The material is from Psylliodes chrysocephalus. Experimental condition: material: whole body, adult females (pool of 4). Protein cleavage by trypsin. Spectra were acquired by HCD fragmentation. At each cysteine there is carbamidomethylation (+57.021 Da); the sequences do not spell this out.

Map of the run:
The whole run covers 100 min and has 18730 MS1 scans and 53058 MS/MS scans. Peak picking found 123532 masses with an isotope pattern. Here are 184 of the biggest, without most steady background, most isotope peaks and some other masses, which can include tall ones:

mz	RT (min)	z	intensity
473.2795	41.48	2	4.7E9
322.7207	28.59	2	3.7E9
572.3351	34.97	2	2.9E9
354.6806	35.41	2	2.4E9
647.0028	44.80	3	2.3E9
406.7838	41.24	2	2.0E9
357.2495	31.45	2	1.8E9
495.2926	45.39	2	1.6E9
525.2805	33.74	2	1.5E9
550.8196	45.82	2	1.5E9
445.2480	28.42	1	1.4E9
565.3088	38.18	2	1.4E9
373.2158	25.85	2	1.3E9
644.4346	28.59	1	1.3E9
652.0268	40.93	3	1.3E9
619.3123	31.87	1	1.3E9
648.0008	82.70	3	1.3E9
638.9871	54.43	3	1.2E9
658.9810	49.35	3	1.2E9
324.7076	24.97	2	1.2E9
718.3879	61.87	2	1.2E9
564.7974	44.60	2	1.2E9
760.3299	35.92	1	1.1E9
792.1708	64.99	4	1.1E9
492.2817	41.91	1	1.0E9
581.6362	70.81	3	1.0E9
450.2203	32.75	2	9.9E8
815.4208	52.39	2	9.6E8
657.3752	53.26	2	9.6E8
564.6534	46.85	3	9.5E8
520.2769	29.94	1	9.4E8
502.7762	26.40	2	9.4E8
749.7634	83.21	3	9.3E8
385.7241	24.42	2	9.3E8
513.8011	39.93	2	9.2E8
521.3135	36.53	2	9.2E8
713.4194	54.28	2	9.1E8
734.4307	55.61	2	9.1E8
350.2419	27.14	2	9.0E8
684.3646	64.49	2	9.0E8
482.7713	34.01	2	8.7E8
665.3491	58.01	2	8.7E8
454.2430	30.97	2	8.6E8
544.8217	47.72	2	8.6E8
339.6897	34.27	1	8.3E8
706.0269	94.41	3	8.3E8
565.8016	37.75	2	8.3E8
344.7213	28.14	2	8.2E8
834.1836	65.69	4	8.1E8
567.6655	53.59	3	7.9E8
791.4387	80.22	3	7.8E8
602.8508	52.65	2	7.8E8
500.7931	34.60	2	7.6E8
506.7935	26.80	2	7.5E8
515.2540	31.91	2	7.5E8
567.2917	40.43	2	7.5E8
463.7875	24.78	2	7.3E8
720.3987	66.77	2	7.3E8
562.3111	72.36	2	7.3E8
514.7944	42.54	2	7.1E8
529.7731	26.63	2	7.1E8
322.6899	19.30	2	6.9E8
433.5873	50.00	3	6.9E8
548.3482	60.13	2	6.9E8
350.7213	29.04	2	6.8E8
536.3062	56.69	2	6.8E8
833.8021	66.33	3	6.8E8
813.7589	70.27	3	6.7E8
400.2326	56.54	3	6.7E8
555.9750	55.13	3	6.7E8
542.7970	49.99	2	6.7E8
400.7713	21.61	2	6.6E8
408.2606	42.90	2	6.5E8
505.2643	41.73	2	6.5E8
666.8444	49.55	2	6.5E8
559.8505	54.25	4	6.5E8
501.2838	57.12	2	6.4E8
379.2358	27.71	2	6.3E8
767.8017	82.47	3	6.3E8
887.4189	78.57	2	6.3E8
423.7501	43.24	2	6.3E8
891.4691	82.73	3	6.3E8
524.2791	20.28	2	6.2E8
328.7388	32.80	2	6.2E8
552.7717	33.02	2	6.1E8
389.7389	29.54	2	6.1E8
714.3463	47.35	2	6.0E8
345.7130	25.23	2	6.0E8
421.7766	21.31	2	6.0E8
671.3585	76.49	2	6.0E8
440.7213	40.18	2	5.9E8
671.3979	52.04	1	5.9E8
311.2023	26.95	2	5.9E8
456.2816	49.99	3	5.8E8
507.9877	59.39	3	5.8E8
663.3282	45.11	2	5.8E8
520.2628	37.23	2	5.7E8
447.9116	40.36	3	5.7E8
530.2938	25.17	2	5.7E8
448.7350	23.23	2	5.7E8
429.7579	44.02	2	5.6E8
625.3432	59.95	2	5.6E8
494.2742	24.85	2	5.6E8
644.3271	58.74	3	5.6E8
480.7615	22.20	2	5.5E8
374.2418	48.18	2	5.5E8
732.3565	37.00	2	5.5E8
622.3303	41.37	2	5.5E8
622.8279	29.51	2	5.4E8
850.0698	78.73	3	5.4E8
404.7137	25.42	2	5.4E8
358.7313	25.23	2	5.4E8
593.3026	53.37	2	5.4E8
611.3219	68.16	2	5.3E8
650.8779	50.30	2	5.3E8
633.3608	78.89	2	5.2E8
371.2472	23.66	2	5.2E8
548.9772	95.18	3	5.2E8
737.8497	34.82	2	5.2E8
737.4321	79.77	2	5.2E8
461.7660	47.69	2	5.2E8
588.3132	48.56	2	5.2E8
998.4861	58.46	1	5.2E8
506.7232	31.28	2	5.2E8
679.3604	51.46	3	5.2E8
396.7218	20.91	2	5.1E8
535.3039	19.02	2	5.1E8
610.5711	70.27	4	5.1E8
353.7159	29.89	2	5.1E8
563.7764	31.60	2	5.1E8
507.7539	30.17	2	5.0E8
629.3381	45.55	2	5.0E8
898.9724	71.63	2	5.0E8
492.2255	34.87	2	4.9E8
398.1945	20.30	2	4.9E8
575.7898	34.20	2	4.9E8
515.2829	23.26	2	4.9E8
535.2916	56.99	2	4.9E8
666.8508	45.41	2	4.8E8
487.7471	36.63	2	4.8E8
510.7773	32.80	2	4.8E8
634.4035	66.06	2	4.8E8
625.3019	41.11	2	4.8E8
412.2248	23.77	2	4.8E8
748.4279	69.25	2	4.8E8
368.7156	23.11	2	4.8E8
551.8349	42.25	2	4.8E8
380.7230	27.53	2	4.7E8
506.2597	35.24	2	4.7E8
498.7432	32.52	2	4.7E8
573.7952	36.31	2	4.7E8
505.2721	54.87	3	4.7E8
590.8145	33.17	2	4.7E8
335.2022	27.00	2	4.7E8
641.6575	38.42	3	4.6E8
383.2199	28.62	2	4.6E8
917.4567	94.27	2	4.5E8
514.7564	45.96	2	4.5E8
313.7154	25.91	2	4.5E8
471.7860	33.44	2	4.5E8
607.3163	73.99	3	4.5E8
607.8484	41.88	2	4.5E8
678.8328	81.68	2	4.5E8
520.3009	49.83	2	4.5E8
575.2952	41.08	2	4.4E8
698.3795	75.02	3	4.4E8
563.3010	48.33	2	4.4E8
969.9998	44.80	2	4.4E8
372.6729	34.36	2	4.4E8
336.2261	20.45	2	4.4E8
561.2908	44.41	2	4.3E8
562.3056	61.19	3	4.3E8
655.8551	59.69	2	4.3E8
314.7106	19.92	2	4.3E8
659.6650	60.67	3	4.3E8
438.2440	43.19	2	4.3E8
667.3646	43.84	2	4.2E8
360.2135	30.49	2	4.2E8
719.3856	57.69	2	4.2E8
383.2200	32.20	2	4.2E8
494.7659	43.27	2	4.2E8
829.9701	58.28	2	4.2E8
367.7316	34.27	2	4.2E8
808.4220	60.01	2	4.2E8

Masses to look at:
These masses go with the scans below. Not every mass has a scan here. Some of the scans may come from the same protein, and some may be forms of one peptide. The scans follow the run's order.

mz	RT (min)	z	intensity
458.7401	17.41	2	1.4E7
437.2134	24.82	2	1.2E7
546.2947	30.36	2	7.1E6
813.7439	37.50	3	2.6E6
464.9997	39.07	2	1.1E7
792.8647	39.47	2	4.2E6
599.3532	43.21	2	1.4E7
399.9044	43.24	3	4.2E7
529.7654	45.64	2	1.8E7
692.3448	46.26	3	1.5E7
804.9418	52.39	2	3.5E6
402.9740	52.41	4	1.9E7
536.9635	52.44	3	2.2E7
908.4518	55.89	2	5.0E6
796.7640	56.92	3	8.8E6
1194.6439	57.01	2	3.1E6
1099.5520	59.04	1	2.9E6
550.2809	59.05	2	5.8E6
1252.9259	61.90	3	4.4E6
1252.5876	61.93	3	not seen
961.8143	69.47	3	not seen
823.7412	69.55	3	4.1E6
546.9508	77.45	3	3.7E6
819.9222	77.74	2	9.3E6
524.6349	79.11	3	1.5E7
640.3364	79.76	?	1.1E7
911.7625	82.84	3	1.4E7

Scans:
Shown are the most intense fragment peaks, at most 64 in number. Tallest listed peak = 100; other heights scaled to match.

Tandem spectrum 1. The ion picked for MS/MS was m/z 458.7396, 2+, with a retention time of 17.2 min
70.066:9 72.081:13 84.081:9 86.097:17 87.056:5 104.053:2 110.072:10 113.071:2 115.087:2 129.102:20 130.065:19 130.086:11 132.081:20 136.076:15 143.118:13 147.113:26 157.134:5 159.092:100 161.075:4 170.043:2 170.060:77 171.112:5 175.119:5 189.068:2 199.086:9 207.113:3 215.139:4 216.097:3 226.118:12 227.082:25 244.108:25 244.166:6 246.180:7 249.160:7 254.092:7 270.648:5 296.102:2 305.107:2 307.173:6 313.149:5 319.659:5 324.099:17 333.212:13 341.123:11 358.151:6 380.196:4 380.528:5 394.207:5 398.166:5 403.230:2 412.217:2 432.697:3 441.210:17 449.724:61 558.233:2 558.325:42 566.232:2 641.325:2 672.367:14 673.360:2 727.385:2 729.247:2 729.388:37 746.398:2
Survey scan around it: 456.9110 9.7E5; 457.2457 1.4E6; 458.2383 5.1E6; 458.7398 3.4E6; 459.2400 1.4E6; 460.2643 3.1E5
Peaks accounted for: none made
Match: unassigned

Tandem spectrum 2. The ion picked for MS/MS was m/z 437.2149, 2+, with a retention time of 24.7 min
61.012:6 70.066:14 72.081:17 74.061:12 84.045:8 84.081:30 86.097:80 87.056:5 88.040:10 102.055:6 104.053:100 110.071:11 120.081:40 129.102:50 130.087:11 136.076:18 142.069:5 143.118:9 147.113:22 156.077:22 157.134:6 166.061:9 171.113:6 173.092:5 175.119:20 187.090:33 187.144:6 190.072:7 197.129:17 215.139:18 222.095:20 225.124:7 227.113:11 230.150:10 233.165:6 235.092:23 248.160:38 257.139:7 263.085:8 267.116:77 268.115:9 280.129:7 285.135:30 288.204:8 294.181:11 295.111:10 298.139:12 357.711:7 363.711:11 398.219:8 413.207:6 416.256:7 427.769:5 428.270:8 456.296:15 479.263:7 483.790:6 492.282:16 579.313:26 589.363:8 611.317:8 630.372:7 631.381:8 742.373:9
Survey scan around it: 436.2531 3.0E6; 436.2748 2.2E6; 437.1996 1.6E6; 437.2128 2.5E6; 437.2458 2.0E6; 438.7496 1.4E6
Peaks accounted for: 70.066 P immonium; 74.061 T immonium; 84.081 K-17 immonium; 104.053 M immonium; 120.081 F immonium; 129.102 y1-18; 130.087 y1-17; 136.076 Y immonium; 147.113 y1; 267.116 a2; 294.181 y2; 295.111 b2; 492.282 y4; 579.313 y5; 742.373 y6
Match: MYSPTFK
Estimated confidence: highly likely, 90%
Source protein: UDP-glucose 4-epimerase (PSYICH_LOCUS11013, A0A9P0D273)

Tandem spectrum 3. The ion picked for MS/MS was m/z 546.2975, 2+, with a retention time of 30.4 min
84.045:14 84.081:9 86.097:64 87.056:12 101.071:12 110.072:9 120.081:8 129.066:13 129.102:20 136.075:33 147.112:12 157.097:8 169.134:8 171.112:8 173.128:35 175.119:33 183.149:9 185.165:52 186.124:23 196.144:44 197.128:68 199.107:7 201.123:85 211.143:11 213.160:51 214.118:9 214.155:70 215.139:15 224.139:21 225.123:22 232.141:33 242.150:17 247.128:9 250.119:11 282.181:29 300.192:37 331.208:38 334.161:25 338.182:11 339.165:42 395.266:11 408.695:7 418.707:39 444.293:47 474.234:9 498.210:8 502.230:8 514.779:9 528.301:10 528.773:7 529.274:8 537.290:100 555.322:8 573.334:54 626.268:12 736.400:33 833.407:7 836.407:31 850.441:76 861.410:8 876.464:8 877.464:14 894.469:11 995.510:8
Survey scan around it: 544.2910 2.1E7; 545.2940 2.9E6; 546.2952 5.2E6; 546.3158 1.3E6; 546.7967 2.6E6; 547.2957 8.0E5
Peaks accounted for: 84.045 E-18 immonium; 86.097 L/I immonium; 87.056 N immonium; 101.071 a1; 129.102 int. VG-28; 136.075 Y immonium; 157.097 int. VG; 175.119 y1; 185.165 int. IV-28; 213.160 int. IV; 214.155 a2; 224.139 b2-18; 225.123 b2-17; 232.141 y2; 242.150 b2; 331.208 y3; 338.182 b3-18; 339.165 b3-17; 444.293 y4; 502.230 b4-17; 537.290 prec-18^2+; 555.322 y5-18; 573.334 y5; 736.400 y6; 833.407 y7-17; 850.441 y7
Match: QINYEIVGR
Estimated confidence: almost certain, 99%
Source protein: UDP-glucose 4-epimerase (PSYICH_LOCUS11013, A0A9P0D273)

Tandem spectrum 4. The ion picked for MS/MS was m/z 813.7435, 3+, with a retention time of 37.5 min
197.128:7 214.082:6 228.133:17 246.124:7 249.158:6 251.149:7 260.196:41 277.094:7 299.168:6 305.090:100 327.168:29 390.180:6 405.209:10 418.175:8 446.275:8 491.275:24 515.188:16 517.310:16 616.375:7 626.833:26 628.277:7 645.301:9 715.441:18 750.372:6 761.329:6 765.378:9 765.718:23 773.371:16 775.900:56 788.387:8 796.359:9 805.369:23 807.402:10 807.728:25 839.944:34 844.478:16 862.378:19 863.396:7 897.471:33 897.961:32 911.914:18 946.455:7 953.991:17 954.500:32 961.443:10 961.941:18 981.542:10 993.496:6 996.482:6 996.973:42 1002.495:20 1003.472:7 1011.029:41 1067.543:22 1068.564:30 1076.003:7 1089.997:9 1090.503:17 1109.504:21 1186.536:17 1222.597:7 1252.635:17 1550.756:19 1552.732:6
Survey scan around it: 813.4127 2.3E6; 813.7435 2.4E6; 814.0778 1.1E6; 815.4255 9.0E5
Peaks accounted for: 228.133 int. IN; 260.196 y2; 277.094 a3; 305.090 b3; 390.180 a4; 418.175 b4; 446.275 y3; 491.275 y8^2+; 515.188 b5-17; 517.310 y4; 616.375 y5; 626.833 y11^2+; 628.277 b6-17; 645.301 b6; 715.441 y6; 775.900 y14^2+; 807.402 prec-18^3+; 807.728 prec-17^3+; 839.944 y15^2+; 844.478 y7; 862.378 b16^2+; 897.471 y16^2+; 911.914 b17^2+; 953.991 y17^2+; 954.500 y17^2+ M+1; 961.443 b18^2+; 961.941 b18^2+ M+1; 981.542 y8; 996.973 b19^2+; 1002.495 y18-17^2+; 1011.029 y18^2+; 1067.543 y19^2+; 1068.564 y9; 1089.997 b20^2+; 1090.503 b20^2+ M+1; 1186.536 b11; 1252.635 y11; 1550.756 y14
Match: SGCINLDKPSNPSSHEVVAWIK selected as M+1
Estimated confidence: almost certain, 99%
Source protein: Uncharacterized protein (PSYICH_LOCUS3614, A0A9P0CPY9)

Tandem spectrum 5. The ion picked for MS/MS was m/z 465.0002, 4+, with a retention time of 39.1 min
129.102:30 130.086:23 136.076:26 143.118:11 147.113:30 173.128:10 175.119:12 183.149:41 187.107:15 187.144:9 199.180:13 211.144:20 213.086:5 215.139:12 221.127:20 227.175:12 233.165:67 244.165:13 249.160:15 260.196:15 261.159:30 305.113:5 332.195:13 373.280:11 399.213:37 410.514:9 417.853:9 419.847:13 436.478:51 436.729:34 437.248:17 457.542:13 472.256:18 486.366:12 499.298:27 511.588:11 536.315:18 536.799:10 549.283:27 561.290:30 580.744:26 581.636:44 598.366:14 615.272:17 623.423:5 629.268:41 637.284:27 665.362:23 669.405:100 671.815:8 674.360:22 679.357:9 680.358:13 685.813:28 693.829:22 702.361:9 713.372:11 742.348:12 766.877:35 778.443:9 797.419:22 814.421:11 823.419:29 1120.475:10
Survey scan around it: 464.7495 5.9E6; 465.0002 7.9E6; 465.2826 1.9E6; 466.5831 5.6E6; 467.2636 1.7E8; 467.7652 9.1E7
Peaks accounted for: 129.102 y1-18; 130.086 y1-17; 136.076 Y immonium; 147.113 y1; 183.149 a2; 187.144 y3^2+; 211.144 b2; 260.196 y2; 373.280 y3; 436.478 y14^4+; 436.729 y14^4+ M+1; 457.542 b11^3+; 486.366 y4; 511.588 y12^3+; 549.283 y13^3+; 581.636 y14^3+; 623.423 y5; 685.813 b11^2+; 702.361 y11^2+; 742.348 b12^2+; 766.877 y12^2+; 814.421 y13-18^2+; 823.419 y13^2+
Match: IPLEDRDYCAHLLLK selected as M+1
Estimated confidence: almost certain, 99%
Source protein: NADH dehydrogenase [ubiquinone] 1 beta subcomplex subunit 7 (PSYICH_LOCUS15451, A0A9P0DB35)

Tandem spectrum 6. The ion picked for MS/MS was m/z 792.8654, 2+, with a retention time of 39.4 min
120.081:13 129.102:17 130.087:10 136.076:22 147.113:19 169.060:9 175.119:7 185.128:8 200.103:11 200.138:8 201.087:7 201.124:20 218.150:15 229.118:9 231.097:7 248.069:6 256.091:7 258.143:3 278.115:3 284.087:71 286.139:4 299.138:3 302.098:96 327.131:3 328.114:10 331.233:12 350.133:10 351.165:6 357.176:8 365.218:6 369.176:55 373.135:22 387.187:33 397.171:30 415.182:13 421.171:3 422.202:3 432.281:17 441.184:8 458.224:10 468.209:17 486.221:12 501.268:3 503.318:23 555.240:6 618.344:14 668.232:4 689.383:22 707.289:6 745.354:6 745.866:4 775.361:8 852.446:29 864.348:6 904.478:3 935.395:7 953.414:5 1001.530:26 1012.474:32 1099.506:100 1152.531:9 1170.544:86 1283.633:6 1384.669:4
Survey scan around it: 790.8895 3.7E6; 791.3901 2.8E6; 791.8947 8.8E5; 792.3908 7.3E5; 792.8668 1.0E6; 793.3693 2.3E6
Peaks accounted for: 129.102 y1-18; 130.087 y1-17; 136.076 Y immonium; 147.113 y1; 169.060 b2-18; 185.128 int. IA; 200.138 y2-18; 201.124 y2-17; 218.150 y2; 229.118 int. DI; 248.069 int. SC; 284.087 b3-18; 286.139 int. GDI; 302.098 b3; 331.233 y3; 350.133 int. YAD; 357.176 int. GDIA; 387.187 a4; 397.171 b4-18; 415.182 b4; 421.171 int. YADA; 432.281 y4; 458.224 a5; 468.209 b5-18; 486.221 b5; 503.318 y5; 555.240 b6-18; 618.344 y6; 689.383 y7; 852.446 y8; 1012.474 y9; 1099.506 y10; 1152.531 y11-18; 1170.544 y11; 1283.633 y12
Match: EGDIASCYADATLAK
Estimated confidence: almost certain, 99%
Source protein: UDP-glucose 4-epimerase (PSYICH_LOCUS11013, A0A9P0D273)

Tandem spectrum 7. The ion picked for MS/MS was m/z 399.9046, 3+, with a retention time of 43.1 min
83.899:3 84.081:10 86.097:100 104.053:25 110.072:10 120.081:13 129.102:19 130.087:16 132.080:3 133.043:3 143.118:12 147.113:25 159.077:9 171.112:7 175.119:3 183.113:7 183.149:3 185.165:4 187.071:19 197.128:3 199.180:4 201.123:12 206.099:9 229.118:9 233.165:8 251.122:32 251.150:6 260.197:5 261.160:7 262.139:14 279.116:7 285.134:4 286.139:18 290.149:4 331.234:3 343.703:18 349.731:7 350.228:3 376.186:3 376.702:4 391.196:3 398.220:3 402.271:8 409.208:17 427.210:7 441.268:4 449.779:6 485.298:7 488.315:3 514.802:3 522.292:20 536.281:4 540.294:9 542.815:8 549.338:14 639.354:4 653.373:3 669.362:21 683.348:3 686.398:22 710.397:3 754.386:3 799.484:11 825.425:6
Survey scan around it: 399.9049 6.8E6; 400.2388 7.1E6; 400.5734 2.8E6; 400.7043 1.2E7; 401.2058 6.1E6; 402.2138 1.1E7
Peaks accounted for: 84.081 K-17 immonium; 86.097 L/I immonium; 110.072 H immonium; 120.081 F immonium; 129.102 y1-18; 130.087 y1-17; 143.118 int. AV-28; 147.113 y1; 159.077 int. DA-28; 171.112 int. AV; 187.071 int. DA; 201.123 a2; 229.118 b2; 251.150 int. IH; 260.197 y2; 285.134 int. HF; 286.139 int. DAV; 290.149 int. FAA; 331.234 y3; 343.703 y6^2+; 398.220 int. IHF; 402.271 y4; 427.210 int. HFAA; 441.268 y8-17^2+; 449.779 y8^2+; 485.298 y9^2+; 542.815 y10^2+; 549.338 y5; 686.398 y6; 799.484 y7
Match: IDAVIHFAALK
Estimated confidence: almost certain, 99%
Source protein: UDP-glucose 4-epimerase (PSYICH_LOCUS11013, A0A9P0D273)

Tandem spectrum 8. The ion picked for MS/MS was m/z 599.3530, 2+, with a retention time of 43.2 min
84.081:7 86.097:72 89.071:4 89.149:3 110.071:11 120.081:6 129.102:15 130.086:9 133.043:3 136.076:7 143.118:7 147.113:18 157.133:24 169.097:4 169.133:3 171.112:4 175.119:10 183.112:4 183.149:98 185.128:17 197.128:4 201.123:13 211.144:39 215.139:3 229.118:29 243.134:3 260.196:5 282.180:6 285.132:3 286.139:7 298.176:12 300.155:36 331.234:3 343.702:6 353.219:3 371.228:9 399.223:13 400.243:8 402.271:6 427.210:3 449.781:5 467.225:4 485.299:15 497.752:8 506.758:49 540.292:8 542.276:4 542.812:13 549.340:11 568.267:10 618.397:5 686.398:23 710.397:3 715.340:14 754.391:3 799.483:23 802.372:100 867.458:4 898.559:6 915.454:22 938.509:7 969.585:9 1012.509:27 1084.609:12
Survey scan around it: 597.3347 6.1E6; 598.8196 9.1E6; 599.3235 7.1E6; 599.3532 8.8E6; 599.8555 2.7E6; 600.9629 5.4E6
The same neutral mass as scan 7, in a different charge state and at about the same time. Recurring here: that scan's y4, y5, y6, y6^2+, y7, y8^2+, y9^2+ and y10^2+.
Peaks accounted for: 84.081 K-17 immonium; 86.097 L/I immonium; 110.071 H immonium; 120.081 F immonium; 129.102 y1-18; 130.086 y1-17; 147.113 y1; 201.123 a2; 229.118 b2; 260.196 y2; 286.139 int. DAV; 300.155 b3; 331.234 y3; 343.702 y6^2+; 371.228 a4; 399.223 b4; 400.243 y7^2+; 402.271 y4; 427.210 int. HFAA; 449.781 y8^2+; 485.299 y9^2+; 542.812 y10^2+; 549.340 y5; 686.398 y6; 799.483 y7; 898.559 y8; 938.509 b9; 969.585 y9; 1084.609 y10
Match: IDAVIHFAALK
Estimated confidence: almost certain, 99%
Source protein: UDP-glucose 4-epimerase (PSYICH_LOCUS11013, A0A9P0D273)
Another precursor seems to contribute: IAPISFTYER (2+, m/z 598.82): 175.119 y1; 185.128 b2; 282.180 b3; 467.225 y3; 715.340 y5; 802.372 y6; 915.454 y7; 1012.509 y8

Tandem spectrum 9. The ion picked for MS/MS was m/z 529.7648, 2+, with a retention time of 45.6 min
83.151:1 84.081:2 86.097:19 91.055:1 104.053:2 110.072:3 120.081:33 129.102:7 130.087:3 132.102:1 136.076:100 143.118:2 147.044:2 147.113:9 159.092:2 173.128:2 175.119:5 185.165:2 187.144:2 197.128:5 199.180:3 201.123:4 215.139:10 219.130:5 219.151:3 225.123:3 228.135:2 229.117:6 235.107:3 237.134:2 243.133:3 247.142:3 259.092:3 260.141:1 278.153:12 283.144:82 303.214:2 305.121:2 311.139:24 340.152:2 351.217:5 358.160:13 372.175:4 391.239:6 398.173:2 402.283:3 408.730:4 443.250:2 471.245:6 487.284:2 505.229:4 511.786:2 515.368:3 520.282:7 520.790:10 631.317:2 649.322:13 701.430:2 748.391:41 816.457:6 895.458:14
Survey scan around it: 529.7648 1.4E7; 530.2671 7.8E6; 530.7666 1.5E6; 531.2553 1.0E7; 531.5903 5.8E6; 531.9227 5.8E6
Peaks accounted for: 84.081 K-17 immonium; 86.097 L/I immonium; 104.053 M immonium; 120.081 F immonium; 129.102 y1-18; 130.087 y1-17; 136.076 Y immonium; 147.113 y1; 201.123 int. VE-28; 215.139 int. EI-28; 219.151 int. FV-28; 225.123 int. EI-18; 229.117 int. VE; 243.133 int. EI; 247.142 int. FV; 259.092 int. EE; 260.141 y2-18; 278.153 y2; 283.144 a2; 311.139 b2; 340.152 int. VEE-18; 358.160 int. VEE; 372.175 int. EEI; 391.239 y3; 471.245 int. VEEI; 505.229 int. FVEE; 520.282 y4; 631.317 y5-18; 649.322 y5; 748.391 y6; 895.458 y7
Match: YFVEEIMK
Estimated confidence: almost certain, 99%
Source protein: UDP-glucose 4-epimerase (PSYICH_LOCUS11013, A0A9P0D273)

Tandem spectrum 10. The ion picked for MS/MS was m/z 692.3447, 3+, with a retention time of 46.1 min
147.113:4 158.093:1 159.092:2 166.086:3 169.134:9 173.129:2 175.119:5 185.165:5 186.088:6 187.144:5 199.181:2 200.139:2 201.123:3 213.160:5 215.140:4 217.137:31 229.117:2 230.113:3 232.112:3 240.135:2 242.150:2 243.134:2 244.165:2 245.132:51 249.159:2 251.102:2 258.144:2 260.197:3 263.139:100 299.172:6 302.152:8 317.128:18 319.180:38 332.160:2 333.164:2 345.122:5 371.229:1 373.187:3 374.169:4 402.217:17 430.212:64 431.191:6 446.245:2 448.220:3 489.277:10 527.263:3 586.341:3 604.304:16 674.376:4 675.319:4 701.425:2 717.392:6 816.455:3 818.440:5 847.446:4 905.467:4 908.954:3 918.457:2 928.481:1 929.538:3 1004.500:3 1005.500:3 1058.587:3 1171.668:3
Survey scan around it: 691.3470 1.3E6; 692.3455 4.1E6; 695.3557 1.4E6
Peaks accounted for: 158.093 y1-17; 175.119 y1; 240.135 b2-18; 258.144 b2; 371.229 b3; 402.217 b7^2+; 489.277 y5; 604.304 y6; 717.392 y7; 818.440 y8; 905.467 y9; 1005.500 b9
Match: EKLQ[Deamidated]VFGSDYSTLDGTGVR selected as M+2
Estimated confidence: more likely than not, 80%
Could also be: EKLQVFGSDYSTLDGTGVR selected as M+3 (less likely, 10%)
A deamidated peptide is hard to tell from a heavier isotope of the unmodified one.
Source protein: UDP-glucose 4-epimerase (PSYICH_LOCUS11013, A0A9P0D273)

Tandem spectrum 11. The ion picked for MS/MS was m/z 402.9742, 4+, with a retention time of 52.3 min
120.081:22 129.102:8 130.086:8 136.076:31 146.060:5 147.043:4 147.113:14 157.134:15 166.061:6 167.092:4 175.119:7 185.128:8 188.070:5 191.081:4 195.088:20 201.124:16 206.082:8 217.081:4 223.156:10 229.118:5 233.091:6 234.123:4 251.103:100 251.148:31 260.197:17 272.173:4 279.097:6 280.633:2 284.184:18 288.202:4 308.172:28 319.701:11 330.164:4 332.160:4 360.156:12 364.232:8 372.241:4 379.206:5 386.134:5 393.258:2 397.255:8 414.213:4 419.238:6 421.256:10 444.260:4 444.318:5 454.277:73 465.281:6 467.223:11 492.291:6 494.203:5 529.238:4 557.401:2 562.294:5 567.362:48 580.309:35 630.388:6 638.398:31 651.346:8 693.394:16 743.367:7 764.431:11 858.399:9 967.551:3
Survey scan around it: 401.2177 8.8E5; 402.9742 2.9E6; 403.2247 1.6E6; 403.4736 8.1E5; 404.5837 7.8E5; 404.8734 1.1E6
Peaks accounted for: 129.102 y1-18; 130.086 y1-17; 136.076 Y immonium; 147.113 y1; 157.134 int. LA-28; 167.092 int. GH-28; 185.128 int. LA; 195.088 int. GH; 201.124 int. DL-28; 217.081 int. TD; 223.156 int. IH-28; 229.118 int. DL; 251.103 a2; 251.148 int. IH; 260.197 y2; 279.097 b2; 284.184 y5^2+; 308.172 int. IGH; 319.701 y6^2+; 330.164 int. ITD; 364.232 int. IHI; 379.206 int. AIGH; 397.255 y3; 414.213 int. YIH; 421.256 int. IGHL; 444.260 y12^3+; 454.277 y4; 465.281 int. IHIT; 467.223 int. HITD; 529.238 b4; 567.362 y5; 638.398 y6; 743.367 b6; 858.399 b7; 967.551 y9
Match: DYIHITDLAIGHLK
Estimated confidence: almost certain, 99%
Source protein: UDP-glucose 4-epimerase (PSYICH_LOCUS11013, A0A9P0D273)

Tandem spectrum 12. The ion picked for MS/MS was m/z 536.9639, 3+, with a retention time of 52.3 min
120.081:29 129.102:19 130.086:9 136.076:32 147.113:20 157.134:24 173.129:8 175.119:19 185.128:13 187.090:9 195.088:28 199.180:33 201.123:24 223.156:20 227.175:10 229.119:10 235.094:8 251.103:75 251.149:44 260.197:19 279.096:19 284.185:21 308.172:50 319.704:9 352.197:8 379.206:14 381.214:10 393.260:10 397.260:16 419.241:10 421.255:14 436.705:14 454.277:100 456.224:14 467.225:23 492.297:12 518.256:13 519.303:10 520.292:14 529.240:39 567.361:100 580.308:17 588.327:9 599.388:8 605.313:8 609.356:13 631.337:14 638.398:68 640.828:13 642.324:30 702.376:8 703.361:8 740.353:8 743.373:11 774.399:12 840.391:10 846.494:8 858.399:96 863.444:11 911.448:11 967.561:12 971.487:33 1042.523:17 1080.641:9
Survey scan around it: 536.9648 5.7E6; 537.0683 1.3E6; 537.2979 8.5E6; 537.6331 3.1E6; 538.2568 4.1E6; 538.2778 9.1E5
Same neutral mass as scan 11, in a different charge state and at about the same time. Shared peaks include that scan's y2, y3, y4, y5, y5^2+, y6, y6^2+ and y9.
Peaks accounted for: 129.102 y1-18; 130.086 y1-17; 136.076 Y immonium; 147.113 y1; 157.134 int. LA-28; 185.128 int. LA; 195.088 int. GH; 201.123 int. DL-28; 223.156 int. IH-28; 229.119 int. DL; 251.103 a2; 251.149 int. IH; 260.197 y2; 279.096 b2; 284.185 y5^2+; 308.172 int. IGH; 319.704 y6^2+; 352.197 int. HIT; 379.206 int. AIGH; 397.260 y3; 421.255 int. IGHL; 454.277 y4; 467.225 int. HITD; 529.240 b4; 567.361 y5; 609.356 y11^2+; 638.398 y6; 642.324 b5; 743.373 b6; 840.391 b7-18; 858.399 b7; 967.561 y9; 971.487 b8; 1042.523 b9; 1080.641 y10
Match: DYIHITDLAIGHLK
Estimated confidence: almost certain, 99%
Source protein: UDP-glucose 4-epimerase (PSYICH_LOCUS11013, A0A9P0D273)

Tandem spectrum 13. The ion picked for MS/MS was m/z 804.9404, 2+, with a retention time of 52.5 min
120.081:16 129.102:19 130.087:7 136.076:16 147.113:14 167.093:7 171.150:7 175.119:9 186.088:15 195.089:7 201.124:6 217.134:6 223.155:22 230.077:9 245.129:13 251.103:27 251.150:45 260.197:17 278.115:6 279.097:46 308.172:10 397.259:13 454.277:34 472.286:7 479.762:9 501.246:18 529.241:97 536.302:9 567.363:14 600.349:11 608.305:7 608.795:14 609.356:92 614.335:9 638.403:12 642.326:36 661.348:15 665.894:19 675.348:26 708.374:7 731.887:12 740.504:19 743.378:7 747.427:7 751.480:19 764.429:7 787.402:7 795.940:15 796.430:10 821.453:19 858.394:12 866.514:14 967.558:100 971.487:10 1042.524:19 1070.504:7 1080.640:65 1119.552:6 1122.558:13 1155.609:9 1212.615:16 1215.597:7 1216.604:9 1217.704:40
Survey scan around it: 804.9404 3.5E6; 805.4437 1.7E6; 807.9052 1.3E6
Same neutral mass as scan 11, at another charge and at about the same time. Shared peaks include scan 11's b7, y1, y2, y3, y4, y5, y6 and y9.
Peaks accounted for: 129.102 y1-18; 130.087 y1-17; 136.076 Y immonium; 147.113 y1; 167.093 int. GH-28; 195.089 int. GH; 223.155 int. IH-28; 251.103 a2; 251.150 int. IH; 260.197 y2; 279.097 b2; 308.172 int. IGH; 397.259 y3; 454.277 y4; 501.246 a4; 529.241 b4; 567.363 y5; 600.349 y11-18^2+; 609.356 y11^2+; 614.335 a5; 638.403 y6; 642.326 b5; 665.894 y12^2+; 675.348 b12^2+; 731.887 b13^2+; 743.378 b6; 747.427 y13^2+; 751.480 y7; 795.940 prec-18^2+; 796.430 prec-17^2+; 858.394 b7; 866.514 y8; 967.558 y9; 971.487 b8; 1042.524 b9; 1080.640 y10; 1155.609 b10; 1212.615 b11; 1217.704 y11
Match: DYIHITDLAIGHLK
Estimated confidence: almost certain, 99%
Source protein: UDP-glucose 4-epimerase (PSYICH_LOCUS11013, A0A9P0D273)

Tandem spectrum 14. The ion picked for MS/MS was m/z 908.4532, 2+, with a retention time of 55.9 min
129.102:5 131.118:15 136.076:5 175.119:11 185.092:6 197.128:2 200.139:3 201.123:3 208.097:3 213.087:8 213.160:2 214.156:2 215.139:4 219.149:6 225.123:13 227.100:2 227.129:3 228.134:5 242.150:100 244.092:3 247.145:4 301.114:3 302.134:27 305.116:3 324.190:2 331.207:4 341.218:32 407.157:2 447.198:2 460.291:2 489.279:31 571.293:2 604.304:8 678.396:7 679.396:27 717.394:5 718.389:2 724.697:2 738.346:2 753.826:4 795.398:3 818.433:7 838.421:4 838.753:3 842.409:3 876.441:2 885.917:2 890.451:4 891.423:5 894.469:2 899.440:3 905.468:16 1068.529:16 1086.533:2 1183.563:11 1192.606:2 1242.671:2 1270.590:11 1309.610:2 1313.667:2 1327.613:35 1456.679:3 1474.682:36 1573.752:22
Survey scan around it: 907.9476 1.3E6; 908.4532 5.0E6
Peaks accounted for: 136.076 Y immonium; 175.119 y1; 197.128 int. TL-18; 200.139 int. QV-28; 214.156 a2; 215.139 int. TL; 219.149 int. VF-28; 225.123 b2-17; 228.134 int. QV; 242.150 b2; 247.145 int. VF; 324.190 b3-17; 331.207 y3; 341.218 b3; 407.157 int. FGSD; 489.279 y5; 604.304 y6; 717.394 y7; 818.433 y8; 842.409 y16-18^2+; 899.440 prec-17^2+; 905.468 y9; 1068.529 y10; 1183.563 y11; 1270.590 y12; 1327.613 y13; 1456.679 y14-18; 1474.682 y14; 1573.752 y15
Match: LQVFGSDYSTLDGTGVR selected as M+1
Estimated confidence: almost certain, 99%
Source protein: UDP-glucose 4-epimerase (PSYICH_LOCUS11013, A0A9P0D273)

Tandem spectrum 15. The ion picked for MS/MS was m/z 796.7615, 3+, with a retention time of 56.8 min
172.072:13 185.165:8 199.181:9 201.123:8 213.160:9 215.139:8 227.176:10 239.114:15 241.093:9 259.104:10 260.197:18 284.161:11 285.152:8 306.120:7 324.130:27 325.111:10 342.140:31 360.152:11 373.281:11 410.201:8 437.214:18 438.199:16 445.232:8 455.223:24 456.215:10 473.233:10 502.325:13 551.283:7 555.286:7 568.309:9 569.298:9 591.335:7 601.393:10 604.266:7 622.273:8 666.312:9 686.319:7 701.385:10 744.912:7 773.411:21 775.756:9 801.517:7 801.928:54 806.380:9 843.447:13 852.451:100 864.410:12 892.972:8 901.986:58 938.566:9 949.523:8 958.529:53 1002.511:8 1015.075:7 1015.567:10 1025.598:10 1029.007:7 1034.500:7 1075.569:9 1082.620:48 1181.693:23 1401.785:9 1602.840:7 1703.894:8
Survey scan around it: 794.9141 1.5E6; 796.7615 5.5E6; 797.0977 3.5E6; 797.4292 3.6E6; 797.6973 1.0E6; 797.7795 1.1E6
Peaks accounted for: 172.072 b2; 185.165 int. LV-28; 199.181 int. IL-28; 201.123 int. VT; 213.160 int. LV; 215.139 int. TI; 227.176 int. IL; 239.114 int. HT; 241.093 b3-18; 259.104 b3; 260.197 y2; 342.140 b4-18; 360.152 b4; 373.281 y3; 455.223 b5-18; 473.233 b5; 502.325 y4; 568.309 b6-18; 569.298 b6-17; 601.393 y5; 701.385 y13^2+; 744.912 y14^2+; 773.411 y15^2+; 801.928 y16^2+; 852.451 y17^2+; 892.972 y18-18^2+; 901.986 y18^2+; 938.566 y8; 949.523 y19-18^2+; 958.529 y19^2+; 1015.075 y20^2+; 1025.598 y9; 1082.620 y10; 1181.693 y11; 1401.785 y13; 1602.840 y16; 1703.894 y17
Match: GNSTILVTGGSGYVGSHTVVELLK
Estimated confidence: almost certain, 99%
Source protein: UDP-glucose 4-epimerase (PSYICH_LOCUS11013, A0A9P0D273)

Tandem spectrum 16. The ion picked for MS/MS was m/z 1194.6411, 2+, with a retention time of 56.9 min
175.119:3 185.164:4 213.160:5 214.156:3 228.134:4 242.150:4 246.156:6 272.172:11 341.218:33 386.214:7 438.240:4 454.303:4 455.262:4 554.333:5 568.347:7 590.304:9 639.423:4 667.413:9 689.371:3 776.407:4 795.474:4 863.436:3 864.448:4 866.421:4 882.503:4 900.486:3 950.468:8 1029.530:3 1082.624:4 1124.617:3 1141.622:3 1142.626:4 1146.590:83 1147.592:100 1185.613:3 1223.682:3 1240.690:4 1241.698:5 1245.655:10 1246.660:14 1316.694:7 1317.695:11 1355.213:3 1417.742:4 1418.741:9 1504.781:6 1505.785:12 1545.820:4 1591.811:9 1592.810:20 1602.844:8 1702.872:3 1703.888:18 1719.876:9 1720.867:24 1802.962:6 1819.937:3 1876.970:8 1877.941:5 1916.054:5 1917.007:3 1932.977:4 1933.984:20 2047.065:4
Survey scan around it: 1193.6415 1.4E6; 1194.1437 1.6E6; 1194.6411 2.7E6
The same neutral mass as scan 15, in a different charge state and at about the same time. The peaks in common include scan 15's y10, y16 and y17.
Peaks accounted for: 900.486 b10; 1082.624 y10; 1545.820 y15; 1602.844 y16; 1703.888 y17; 1802.962 y18; 1916.054 y19
Match: GNSTILVTGGSGYVGSHTVVELLK
Estimated confidence: highly likely, 90%
Source protein: UDP-glucose 4-epimerase (PSYICH_LOCUS11013, A0A9P0D273)

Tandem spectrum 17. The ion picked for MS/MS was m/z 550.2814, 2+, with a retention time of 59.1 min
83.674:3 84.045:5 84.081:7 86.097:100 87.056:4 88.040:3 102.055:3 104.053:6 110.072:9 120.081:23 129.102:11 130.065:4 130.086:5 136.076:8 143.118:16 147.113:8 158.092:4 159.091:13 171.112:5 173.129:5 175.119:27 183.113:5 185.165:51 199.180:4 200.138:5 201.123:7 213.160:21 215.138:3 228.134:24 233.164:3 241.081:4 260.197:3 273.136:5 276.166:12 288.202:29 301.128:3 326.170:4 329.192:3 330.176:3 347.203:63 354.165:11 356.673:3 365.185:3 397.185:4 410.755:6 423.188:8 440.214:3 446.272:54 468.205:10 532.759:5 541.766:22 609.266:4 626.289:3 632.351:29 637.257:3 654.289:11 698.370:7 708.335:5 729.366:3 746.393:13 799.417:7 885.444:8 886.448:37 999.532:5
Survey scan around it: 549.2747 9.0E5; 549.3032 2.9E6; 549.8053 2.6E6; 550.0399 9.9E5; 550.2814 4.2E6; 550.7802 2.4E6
Peaks accounted for: 84.045 a1; 86.097 L/I immonium; 87.056 N immonium; 102.055 E immonium; 143.118 int. VA-28; 158.092 y1-17; 159.091 W immonium; 171.112 int. VA; 175.119 y1; 200.138 int. LN-28; 228.134 int. LN; 241.081 b2; 273.136 int. NW-28; 276.166 y2; 301.128 int. NW; 326.170 a3; 329.192 y3-18; 330.176 y3-17; 347.203 y3; 354.165 b3; 365.185 y6-17^2+; 440.214 a4; 446.272 y4; 468.205 b4; 541.766 prec-17^2+; 626.289 a5; 632.351 y5; 637.257 b5-17; 654.289 b5; 729.366 y6-17; 746.393 y6
Match: [Gln->pyro-Glu]-QELNWVATR
Estimated confidence: almost certain, 99%
Source protein: UDP-glucose 4-epimerase (PSYICH_LOCUS11013, A0A9P0D273)

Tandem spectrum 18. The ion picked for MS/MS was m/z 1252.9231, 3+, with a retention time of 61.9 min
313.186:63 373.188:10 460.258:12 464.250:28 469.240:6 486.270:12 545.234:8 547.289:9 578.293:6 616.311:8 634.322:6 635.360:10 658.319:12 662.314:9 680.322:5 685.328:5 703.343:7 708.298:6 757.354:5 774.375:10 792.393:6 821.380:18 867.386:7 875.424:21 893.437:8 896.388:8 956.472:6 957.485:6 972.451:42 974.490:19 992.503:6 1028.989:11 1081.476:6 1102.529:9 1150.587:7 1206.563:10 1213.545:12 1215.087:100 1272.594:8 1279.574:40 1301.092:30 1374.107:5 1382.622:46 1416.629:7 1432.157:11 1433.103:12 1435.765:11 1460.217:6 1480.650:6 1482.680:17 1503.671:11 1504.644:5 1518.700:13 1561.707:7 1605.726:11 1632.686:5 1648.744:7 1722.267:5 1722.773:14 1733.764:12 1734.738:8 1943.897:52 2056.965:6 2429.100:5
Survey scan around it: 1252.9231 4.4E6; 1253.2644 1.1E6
Peaks accounted for: 313.186 b3; 373.188 int. PQF; 460.258 b4; 464.250 y4; 486.270 int. PQFL; 547.289 b5; 578.293 y5; 616.311 b6-18; 634.322 b6; 662.314 y6-17; 703.343 b7-18; 774.375 b8-18; 792.393 b8; 867.386 y16^2+; 875.424 b9-18; 893.437 b9; 896.388 y8; 972.451 y18^2+; 974.490 b10-18; 992.503 b10; 1028.989 y19^2+; 1081.476 y10; 1102.529 y20^2+; 1206.563 y22-17^2+; 1215.087 y22^2+; 1272.594 y23^2+; 1279.574 y12; 1301.092 y24^2+; 1374.107 y25-17^2+; 1382.622 y25^2+; 1416.629 y13; 1432.157 y26^2+; 1482.680 y27^2+; 1503.671 y14; 1561.707 y29^2+; 1632.686 y15; 1648.744 y31^2+; 1722.267 y32^2+; 1722.773 y32^2+ M+1; 1733.764 y16; 1943.897 y18; 2056.965 y19
Match: NVVFSSSATVYGDPQFLPITESHPTGQGCTNPYGK selected as M+1
Estimated confidence: almost certain, 99%
Source protein: UDP-glucose 4-epimerase (PSYICH_LOCUS11013, A0A9P0D273)

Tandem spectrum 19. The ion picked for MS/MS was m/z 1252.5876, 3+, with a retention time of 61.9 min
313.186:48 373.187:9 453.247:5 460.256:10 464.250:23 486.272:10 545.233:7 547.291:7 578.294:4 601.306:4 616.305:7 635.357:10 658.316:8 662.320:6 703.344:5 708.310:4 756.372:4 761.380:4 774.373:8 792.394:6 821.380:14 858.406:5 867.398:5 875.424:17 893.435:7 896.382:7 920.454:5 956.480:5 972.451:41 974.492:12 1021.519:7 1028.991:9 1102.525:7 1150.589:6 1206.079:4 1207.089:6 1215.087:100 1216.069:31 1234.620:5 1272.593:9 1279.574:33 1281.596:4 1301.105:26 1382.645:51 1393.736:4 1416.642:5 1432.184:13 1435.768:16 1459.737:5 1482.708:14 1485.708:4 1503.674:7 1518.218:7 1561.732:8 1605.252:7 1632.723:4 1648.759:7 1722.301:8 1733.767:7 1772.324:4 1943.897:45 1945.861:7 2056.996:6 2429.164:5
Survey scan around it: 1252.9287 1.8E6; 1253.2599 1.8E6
Peaks accounted for: 313.186 b3; 373.187 int. PQF; 460.256 b4; 464.250 y4; 486.272 int. PQFL; 547.291 b5; 578.294 y5; 616.305 b6-18; 662.320 y6-17; 703.344 b7-18; 774.373 b8-18; 792.394 b8; 867.398 y16^2+; 875.424 b9-18; 893.435 b9; 896.382 y8; 972.451 y18^2+; 974.492 b10-18; 1028.991 y19^2+; 1102.525 y20^2+; 1206.079 y22-18^2+; 1215.087 y22^2+; 1272.593 y23^2+; 1279.574 y12; 1301.105 y24^2+; 1382.645 y25^2+; 1416.642 y13; 1432.184 y26^2+; 1482.708 y27^2+; 1503.674 y14; 1518.218 y28^2+; 1561.732 y29^2+; 1605.252 y30^2+; 1632.723 y15; 1648.759 y31^2+; 1722.301 y32^2+; 1733.767 y16; 1943.897 y18; 2056.996 y19; 2429.164 y22
Match: NVVFSSSATVYGDPQFLPITESHPTGQGCTNPYGK
Estimated confidence: almost certain, 99%
Source protein: UDP-glucose 4-epimerase (PSYICH_LOCUS11013, A0A9P0D273)

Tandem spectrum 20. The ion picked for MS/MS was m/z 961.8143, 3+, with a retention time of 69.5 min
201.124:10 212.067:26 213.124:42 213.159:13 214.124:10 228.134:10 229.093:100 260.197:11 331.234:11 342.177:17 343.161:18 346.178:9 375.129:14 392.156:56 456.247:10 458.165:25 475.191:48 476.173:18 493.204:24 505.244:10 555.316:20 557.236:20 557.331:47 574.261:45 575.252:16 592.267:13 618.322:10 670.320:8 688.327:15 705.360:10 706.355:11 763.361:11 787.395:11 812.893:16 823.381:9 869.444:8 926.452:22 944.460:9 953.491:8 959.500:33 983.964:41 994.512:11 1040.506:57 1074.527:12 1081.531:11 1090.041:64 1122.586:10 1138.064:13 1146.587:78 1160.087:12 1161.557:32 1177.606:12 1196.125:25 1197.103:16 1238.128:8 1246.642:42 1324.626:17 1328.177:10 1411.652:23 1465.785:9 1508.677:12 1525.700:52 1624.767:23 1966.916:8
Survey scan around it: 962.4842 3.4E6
Peaks accounted for: 201.124 int. TV; 212.067 b2-17; 213.159 int. VI; 228.134 int. NL; 229.093 b2; 260.197 y2; 331.234 y3; 343.161 int. LDN; 375.129 b3-17; 392.156 b3; 456.247 int. LDNL; 475.191 b4-18; 476.173 b4-17; 493.204 b4; 557.331 y5; 574.261 b5-18; 575.252 b5-17; 592.267 b5; 688.327 b6-17; 705.360 b6; 763.361 y14^2+; 787.395 b7-17; 812.893 y15^2+; 926.452 y17^2+; 959.500 y9; 983.964 y18^2+; 1040.506 y19^2+; 1074.527 y10; 1081.531 y20-17^2+; 1090.041 y20^2+; 1138.064 y21-17^2+; 1146.587 b10; 1161.557 y11; 1196.125 y22^2+; 1238.128 y23-17^2+; 1246.642 y23^2+; 1324.626 y12; 1328.177 y24^2+; 1411.652 y13; 1508.677 y14-17; 1525.700 y14; 1624.767 y15; 1966.916 y18
Match: NNYTVIVLDNLVNSYSDGGCKPEALK
Estimated confidence: almost certain, 99%
Source protein: UDP-glucose 4-epimerase (PSYICH_LOCUS11013, A0A9P0D273)

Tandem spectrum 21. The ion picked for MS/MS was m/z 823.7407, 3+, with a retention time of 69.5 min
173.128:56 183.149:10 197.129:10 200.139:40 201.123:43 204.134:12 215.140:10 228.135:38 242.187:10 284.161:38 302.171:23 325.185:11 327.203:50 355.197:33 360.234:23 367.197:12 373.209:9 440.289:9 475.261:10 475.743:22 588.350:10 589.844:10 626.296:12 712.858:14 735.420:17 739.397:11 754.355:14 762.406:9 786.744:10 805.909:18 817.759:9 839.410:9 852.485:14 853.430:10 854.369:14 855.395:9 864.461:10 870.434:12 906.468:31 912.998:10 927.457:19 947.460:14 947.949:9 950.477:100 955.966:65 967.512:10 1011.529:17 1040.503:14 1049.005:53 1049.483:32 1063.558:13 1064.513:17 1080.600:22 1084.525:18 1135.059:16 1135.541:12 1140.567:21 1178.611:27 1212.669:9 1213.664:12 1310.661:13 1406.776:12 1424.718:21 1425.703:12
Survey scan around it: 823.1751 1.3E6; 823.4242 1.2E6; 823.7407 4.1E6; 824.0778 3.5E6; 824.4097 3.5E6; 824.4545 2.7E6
Peaks accounted for: 173.128 a2; 197.129 int. LT-18; 201.123 b2; 215.140 int. LT; 284.161 b3-18; 302.171 b3; 355.197 b4-18; 360.234 y3; 373.209 b4; 475.261 y4; 588.350 y5; 712.858 y12^2+; 735.420 y6; 762.406 y13^2+; 805.909 y14^2+; 864.461 y7; 870.434 y15^2+; 927.457 y16^2+; 947.460 y17-17^2+; 955.966 y17^2+; 1011.529 y8; 1040.503 y18-17^2+; 1049.005 y18^2+; 1084.525 y19^2+; 1135.059 y20^2+; 1140.567 y9; 1310.661 y11; 1424.718 y12
Match: SLTAWGNESVNGLEFEFLDGRK
Estimated confidence: almost certain, 99%
Source protein: Uncharacterized protein (PSYICH_LOCUS2528, A0A9P0G8X2)

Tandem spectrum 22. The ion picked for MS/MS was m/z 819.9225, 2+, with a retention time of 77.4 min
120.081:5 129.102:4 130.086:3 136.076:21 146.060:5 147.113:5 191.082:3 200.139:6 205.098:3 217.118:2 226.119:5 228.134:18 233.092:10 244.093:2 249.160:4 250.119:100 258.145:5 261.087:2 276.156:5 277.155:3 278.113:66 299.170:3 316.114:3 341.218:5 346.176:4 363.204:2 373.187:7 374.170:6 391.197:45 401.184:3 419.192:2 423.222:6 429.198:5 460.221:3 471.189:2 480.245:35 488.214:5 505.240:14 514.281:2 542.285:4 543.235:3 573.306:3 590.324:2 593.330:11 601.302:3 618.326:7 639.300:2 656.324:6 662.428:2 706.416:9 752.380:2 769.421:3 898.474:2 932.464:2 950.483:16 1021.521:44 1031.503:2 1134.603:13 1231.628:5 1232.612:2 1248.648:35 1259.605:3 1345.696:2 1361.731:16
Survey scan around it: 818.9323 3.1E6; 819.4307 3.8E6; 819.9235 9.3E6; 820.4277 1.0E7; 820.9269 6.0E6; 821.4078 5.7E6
Peaks accounted for: 120.081 F immonium; 129.102 y1-18; 130.086 y1-17; 136.076 Y immonium; 147.113 y1; 200.139 int. IN-28; 205.098 int. GF; 228.134 int. IN; 249.160 int. YI-28; 250.119 a2; 258.145 y2-18; 261.087 b2-17; 276.156 y2; 277.155 int. YI; 278.113 b2; 299.170 int. NIA; 316.114 int. AED; 341.218 int. INI; 363.204 a3; 373.187 b3-18; 374.170 b3-17; 391.197 b3; 423.222 y3; 429.198 int. IAED; 480.245 y4; 488.214 b4-17; 505.240 b4; 593.330 y5; 601.302 b5-17; 618.326 b5; 706.416 y6; 932.464 y8-18; 950.483 y8; 1021.521 y9; 1134.603 y10; 1231.628 y11-17; 1248.648 y11; 1361.731 y12
Match: NYINIAEDLIGFEK
Estimated confidence: almost certain, 99%
Source protein: Uncharacterized protein (PSYICH_LOCUS2528, A0A9P0G8X2)

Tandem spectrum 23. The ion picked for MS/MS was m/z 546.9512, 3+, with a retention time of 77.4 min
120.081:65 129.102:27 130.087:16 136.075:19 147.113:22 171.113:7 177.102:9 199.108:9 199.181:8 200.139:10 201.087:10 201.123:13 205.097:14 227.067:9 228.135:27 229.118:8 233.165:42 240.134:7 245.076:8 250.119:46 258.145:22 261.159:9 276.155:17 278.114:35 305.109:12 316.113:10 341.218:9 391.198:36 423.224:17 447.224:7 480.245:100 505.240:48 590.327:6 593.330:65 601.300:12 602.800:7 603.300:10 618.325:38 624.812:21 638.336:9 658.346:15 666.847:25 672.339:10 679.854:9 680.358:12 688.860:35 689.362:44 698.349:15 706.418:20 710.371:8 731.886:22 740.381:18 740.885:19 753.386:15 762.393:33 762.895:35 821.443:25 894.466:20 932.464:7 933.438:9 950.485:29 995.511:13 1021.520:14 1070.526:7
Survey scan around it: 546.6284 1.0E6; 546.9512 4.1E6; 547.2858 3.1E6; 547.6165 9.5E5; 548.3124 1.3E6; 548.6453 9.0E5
Same neutral mass as scan 22, in a different charge state and at about the same time. Recurring here: that scan's y1, y2, y3, y4, y5, y6, y8 and y9.
Peaks accounted for: 120.081 F immonium; 129.102 y1-18; 130.087 y1-17; 136.075 Y immonium; 147.113 y1; 171.113 int. IG; 177.102 int. GF-28; 200.139 int. IN-28; 201.087 int. AE; 201.123 int. DL-28; 205.097 int. GF; 227.067 int. ED-18; 228.135 int. IN; 229.118 int. DL; 245.076 int. ED; 250.119 a2; 258.145 y2-18; 276.155 y2; 278.114 b2; 316.113 int. AED; 341.218 int. INI; 391.198 b3; 423.224 y3; 447.224 int. IGFE; 480.245 y4; 505.240 b4; 590.327 a5; 593.330 y5; 601.300 b5-17; 618.325 b5; 672.339 b6-17; 689.362 b6; 706.418 y6; 762.895 y13^2+; 821.443 y7; 933.438 b8; 950.485 y8; 1021.520 y9
Match: NYINIAEDLIGFEK
Estimated confidence: almost certain, 99%
Source protein: Uncharacterized protein (PSYICH_LOCUS2528, A0A9P0G8X2)

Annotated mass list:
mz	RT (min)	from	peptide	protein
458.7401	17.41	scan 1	not assigned	-
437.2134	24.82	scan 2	MYSPTFK	UDP-glucose 4-epimerase (A0A9P0D273)
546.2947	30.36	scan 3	QINYEIVGR	UDP-glucose 4-epimerase (A0A9P0D273)
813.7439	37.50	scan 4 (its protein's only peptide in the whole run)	SGCINLDKPSNPSSHEVVAWIK selected as M+1	Uncharacterized protein (A0A9P0CPY9) (rests on one peptide)
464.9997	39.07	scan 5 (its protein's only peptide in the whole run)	IPLEDRDYCAHLLLK selected as M+1	NADH dehydrogenase [ubiquinone] 1 beta subcomplex subunit 7 (A0A9P0DB35) (rests on one peptide)
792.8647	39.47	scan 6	EGDIASCYADATLAK	UDP-glucose 4-epimerase (A0A9P0D273)
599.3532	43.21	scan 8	IDAVIHFAALK	UDP-glucose 4-epimerase (A0A9P0D273)
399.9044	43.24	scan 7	IDAVIHFAALK	UDP-glucose 4-epimerase (A0A9P0D273)
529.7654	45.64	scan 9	YFVEEIMK	UDP-glucose 4-epimerase (A0A9P0D273)
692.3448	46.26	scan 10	EKLQ[Deamidated]VFGSDYSTLDGTGVR selected as M+2 (uncertain)	UDP-glucose 4-epimerase (A0A9P0D273)
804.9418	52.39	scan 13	DYIHITDLAIGHLK	UDP-glucose 4-epimerase (A0A9P0D273)
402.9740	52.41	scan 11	DYIHITDLAIGHLK	UDP-glucose 4-epimerase (A0A9P0D273)
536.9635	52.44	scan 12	DYIHITDLAIGHLK	UDP-glucose 4-epimerase (A0A9P0D273)
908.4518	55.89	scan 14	LQVFGSDYSTLDGTGVR selected as M+1	UDP-glucose 4-epimerase (A0A9P0D273)
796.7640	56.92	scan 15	GNSTILVTGGSGYVGSHTVVELLK	UDP-glucose 4-epimerase (A0A9P0D273)
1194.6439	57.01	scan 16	GNSTILVTGGSGYVGSHTVVELLK	UDP-glucose 4-epimerase (A0A9P0D273)
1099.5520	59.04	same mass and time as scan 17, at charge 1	[Gln->pyro-Glu]-QELNWVATR	UDP-glucose 4-epimerase (A0A9P0D273)
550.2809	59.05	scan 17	[Gln->pyro-Glu]-QELNWVATR	UDP-glucose 4-epimerase (A0A9P0D273)
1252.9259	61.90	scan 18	NVVFSSSATVYGDPQFLPITESHPTGQGCTNPYGK selected as M+1	UDP-glucose 4-epimerase (A0A9P0D273)
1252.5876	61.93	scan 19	NVVFSSSATVYGDPQFLPITESHPTGQGCTNPYGK	UDP-glucose 4-epimerase (A0A9P0D273)
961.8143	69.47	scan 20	NNYTVIVLDNLVNSYSDGGCKPEALK	UDP-glucose 4-epimerase (A0A9P0D273)
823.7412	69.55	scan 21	SLTAWGNESVNGLEFEFLDGRK	Uncharacterized protein (A0A9P0G8X2)
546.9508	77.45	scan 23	NYINIAEDLIGFEK	Uncharacterized protein (A0A9P0G8X2)
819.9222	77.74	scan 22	NYINIAEDLIGFEK	Uncharacterized protein (A0A9P0G8X2)
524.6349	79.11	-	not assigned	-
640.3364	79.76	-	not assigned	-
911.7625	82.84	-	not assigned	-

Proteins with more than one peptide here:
- Scans 2, 3, 6, 7, 8, 9, 10, 11, 12, 13, 14, 15, 16, 17, 18, 19 and 20: 12 peptides of UDP-glucose 4-epimerase (PSYICH_LOCUS11013, A0A9P0D273). These scans cover residues 37-86, 118-128, 162-196, 199-206, 258-290, 295-301, 330-338 and 340-363 of its 387 residues.
- Scans 21, 22 and 23: 2 peptides of Uncharacterized protein (PSYICH_LOCUS2528, A0A9P0G8X2). These scans cover residues 210-223 and 445-466 of its 518 residues.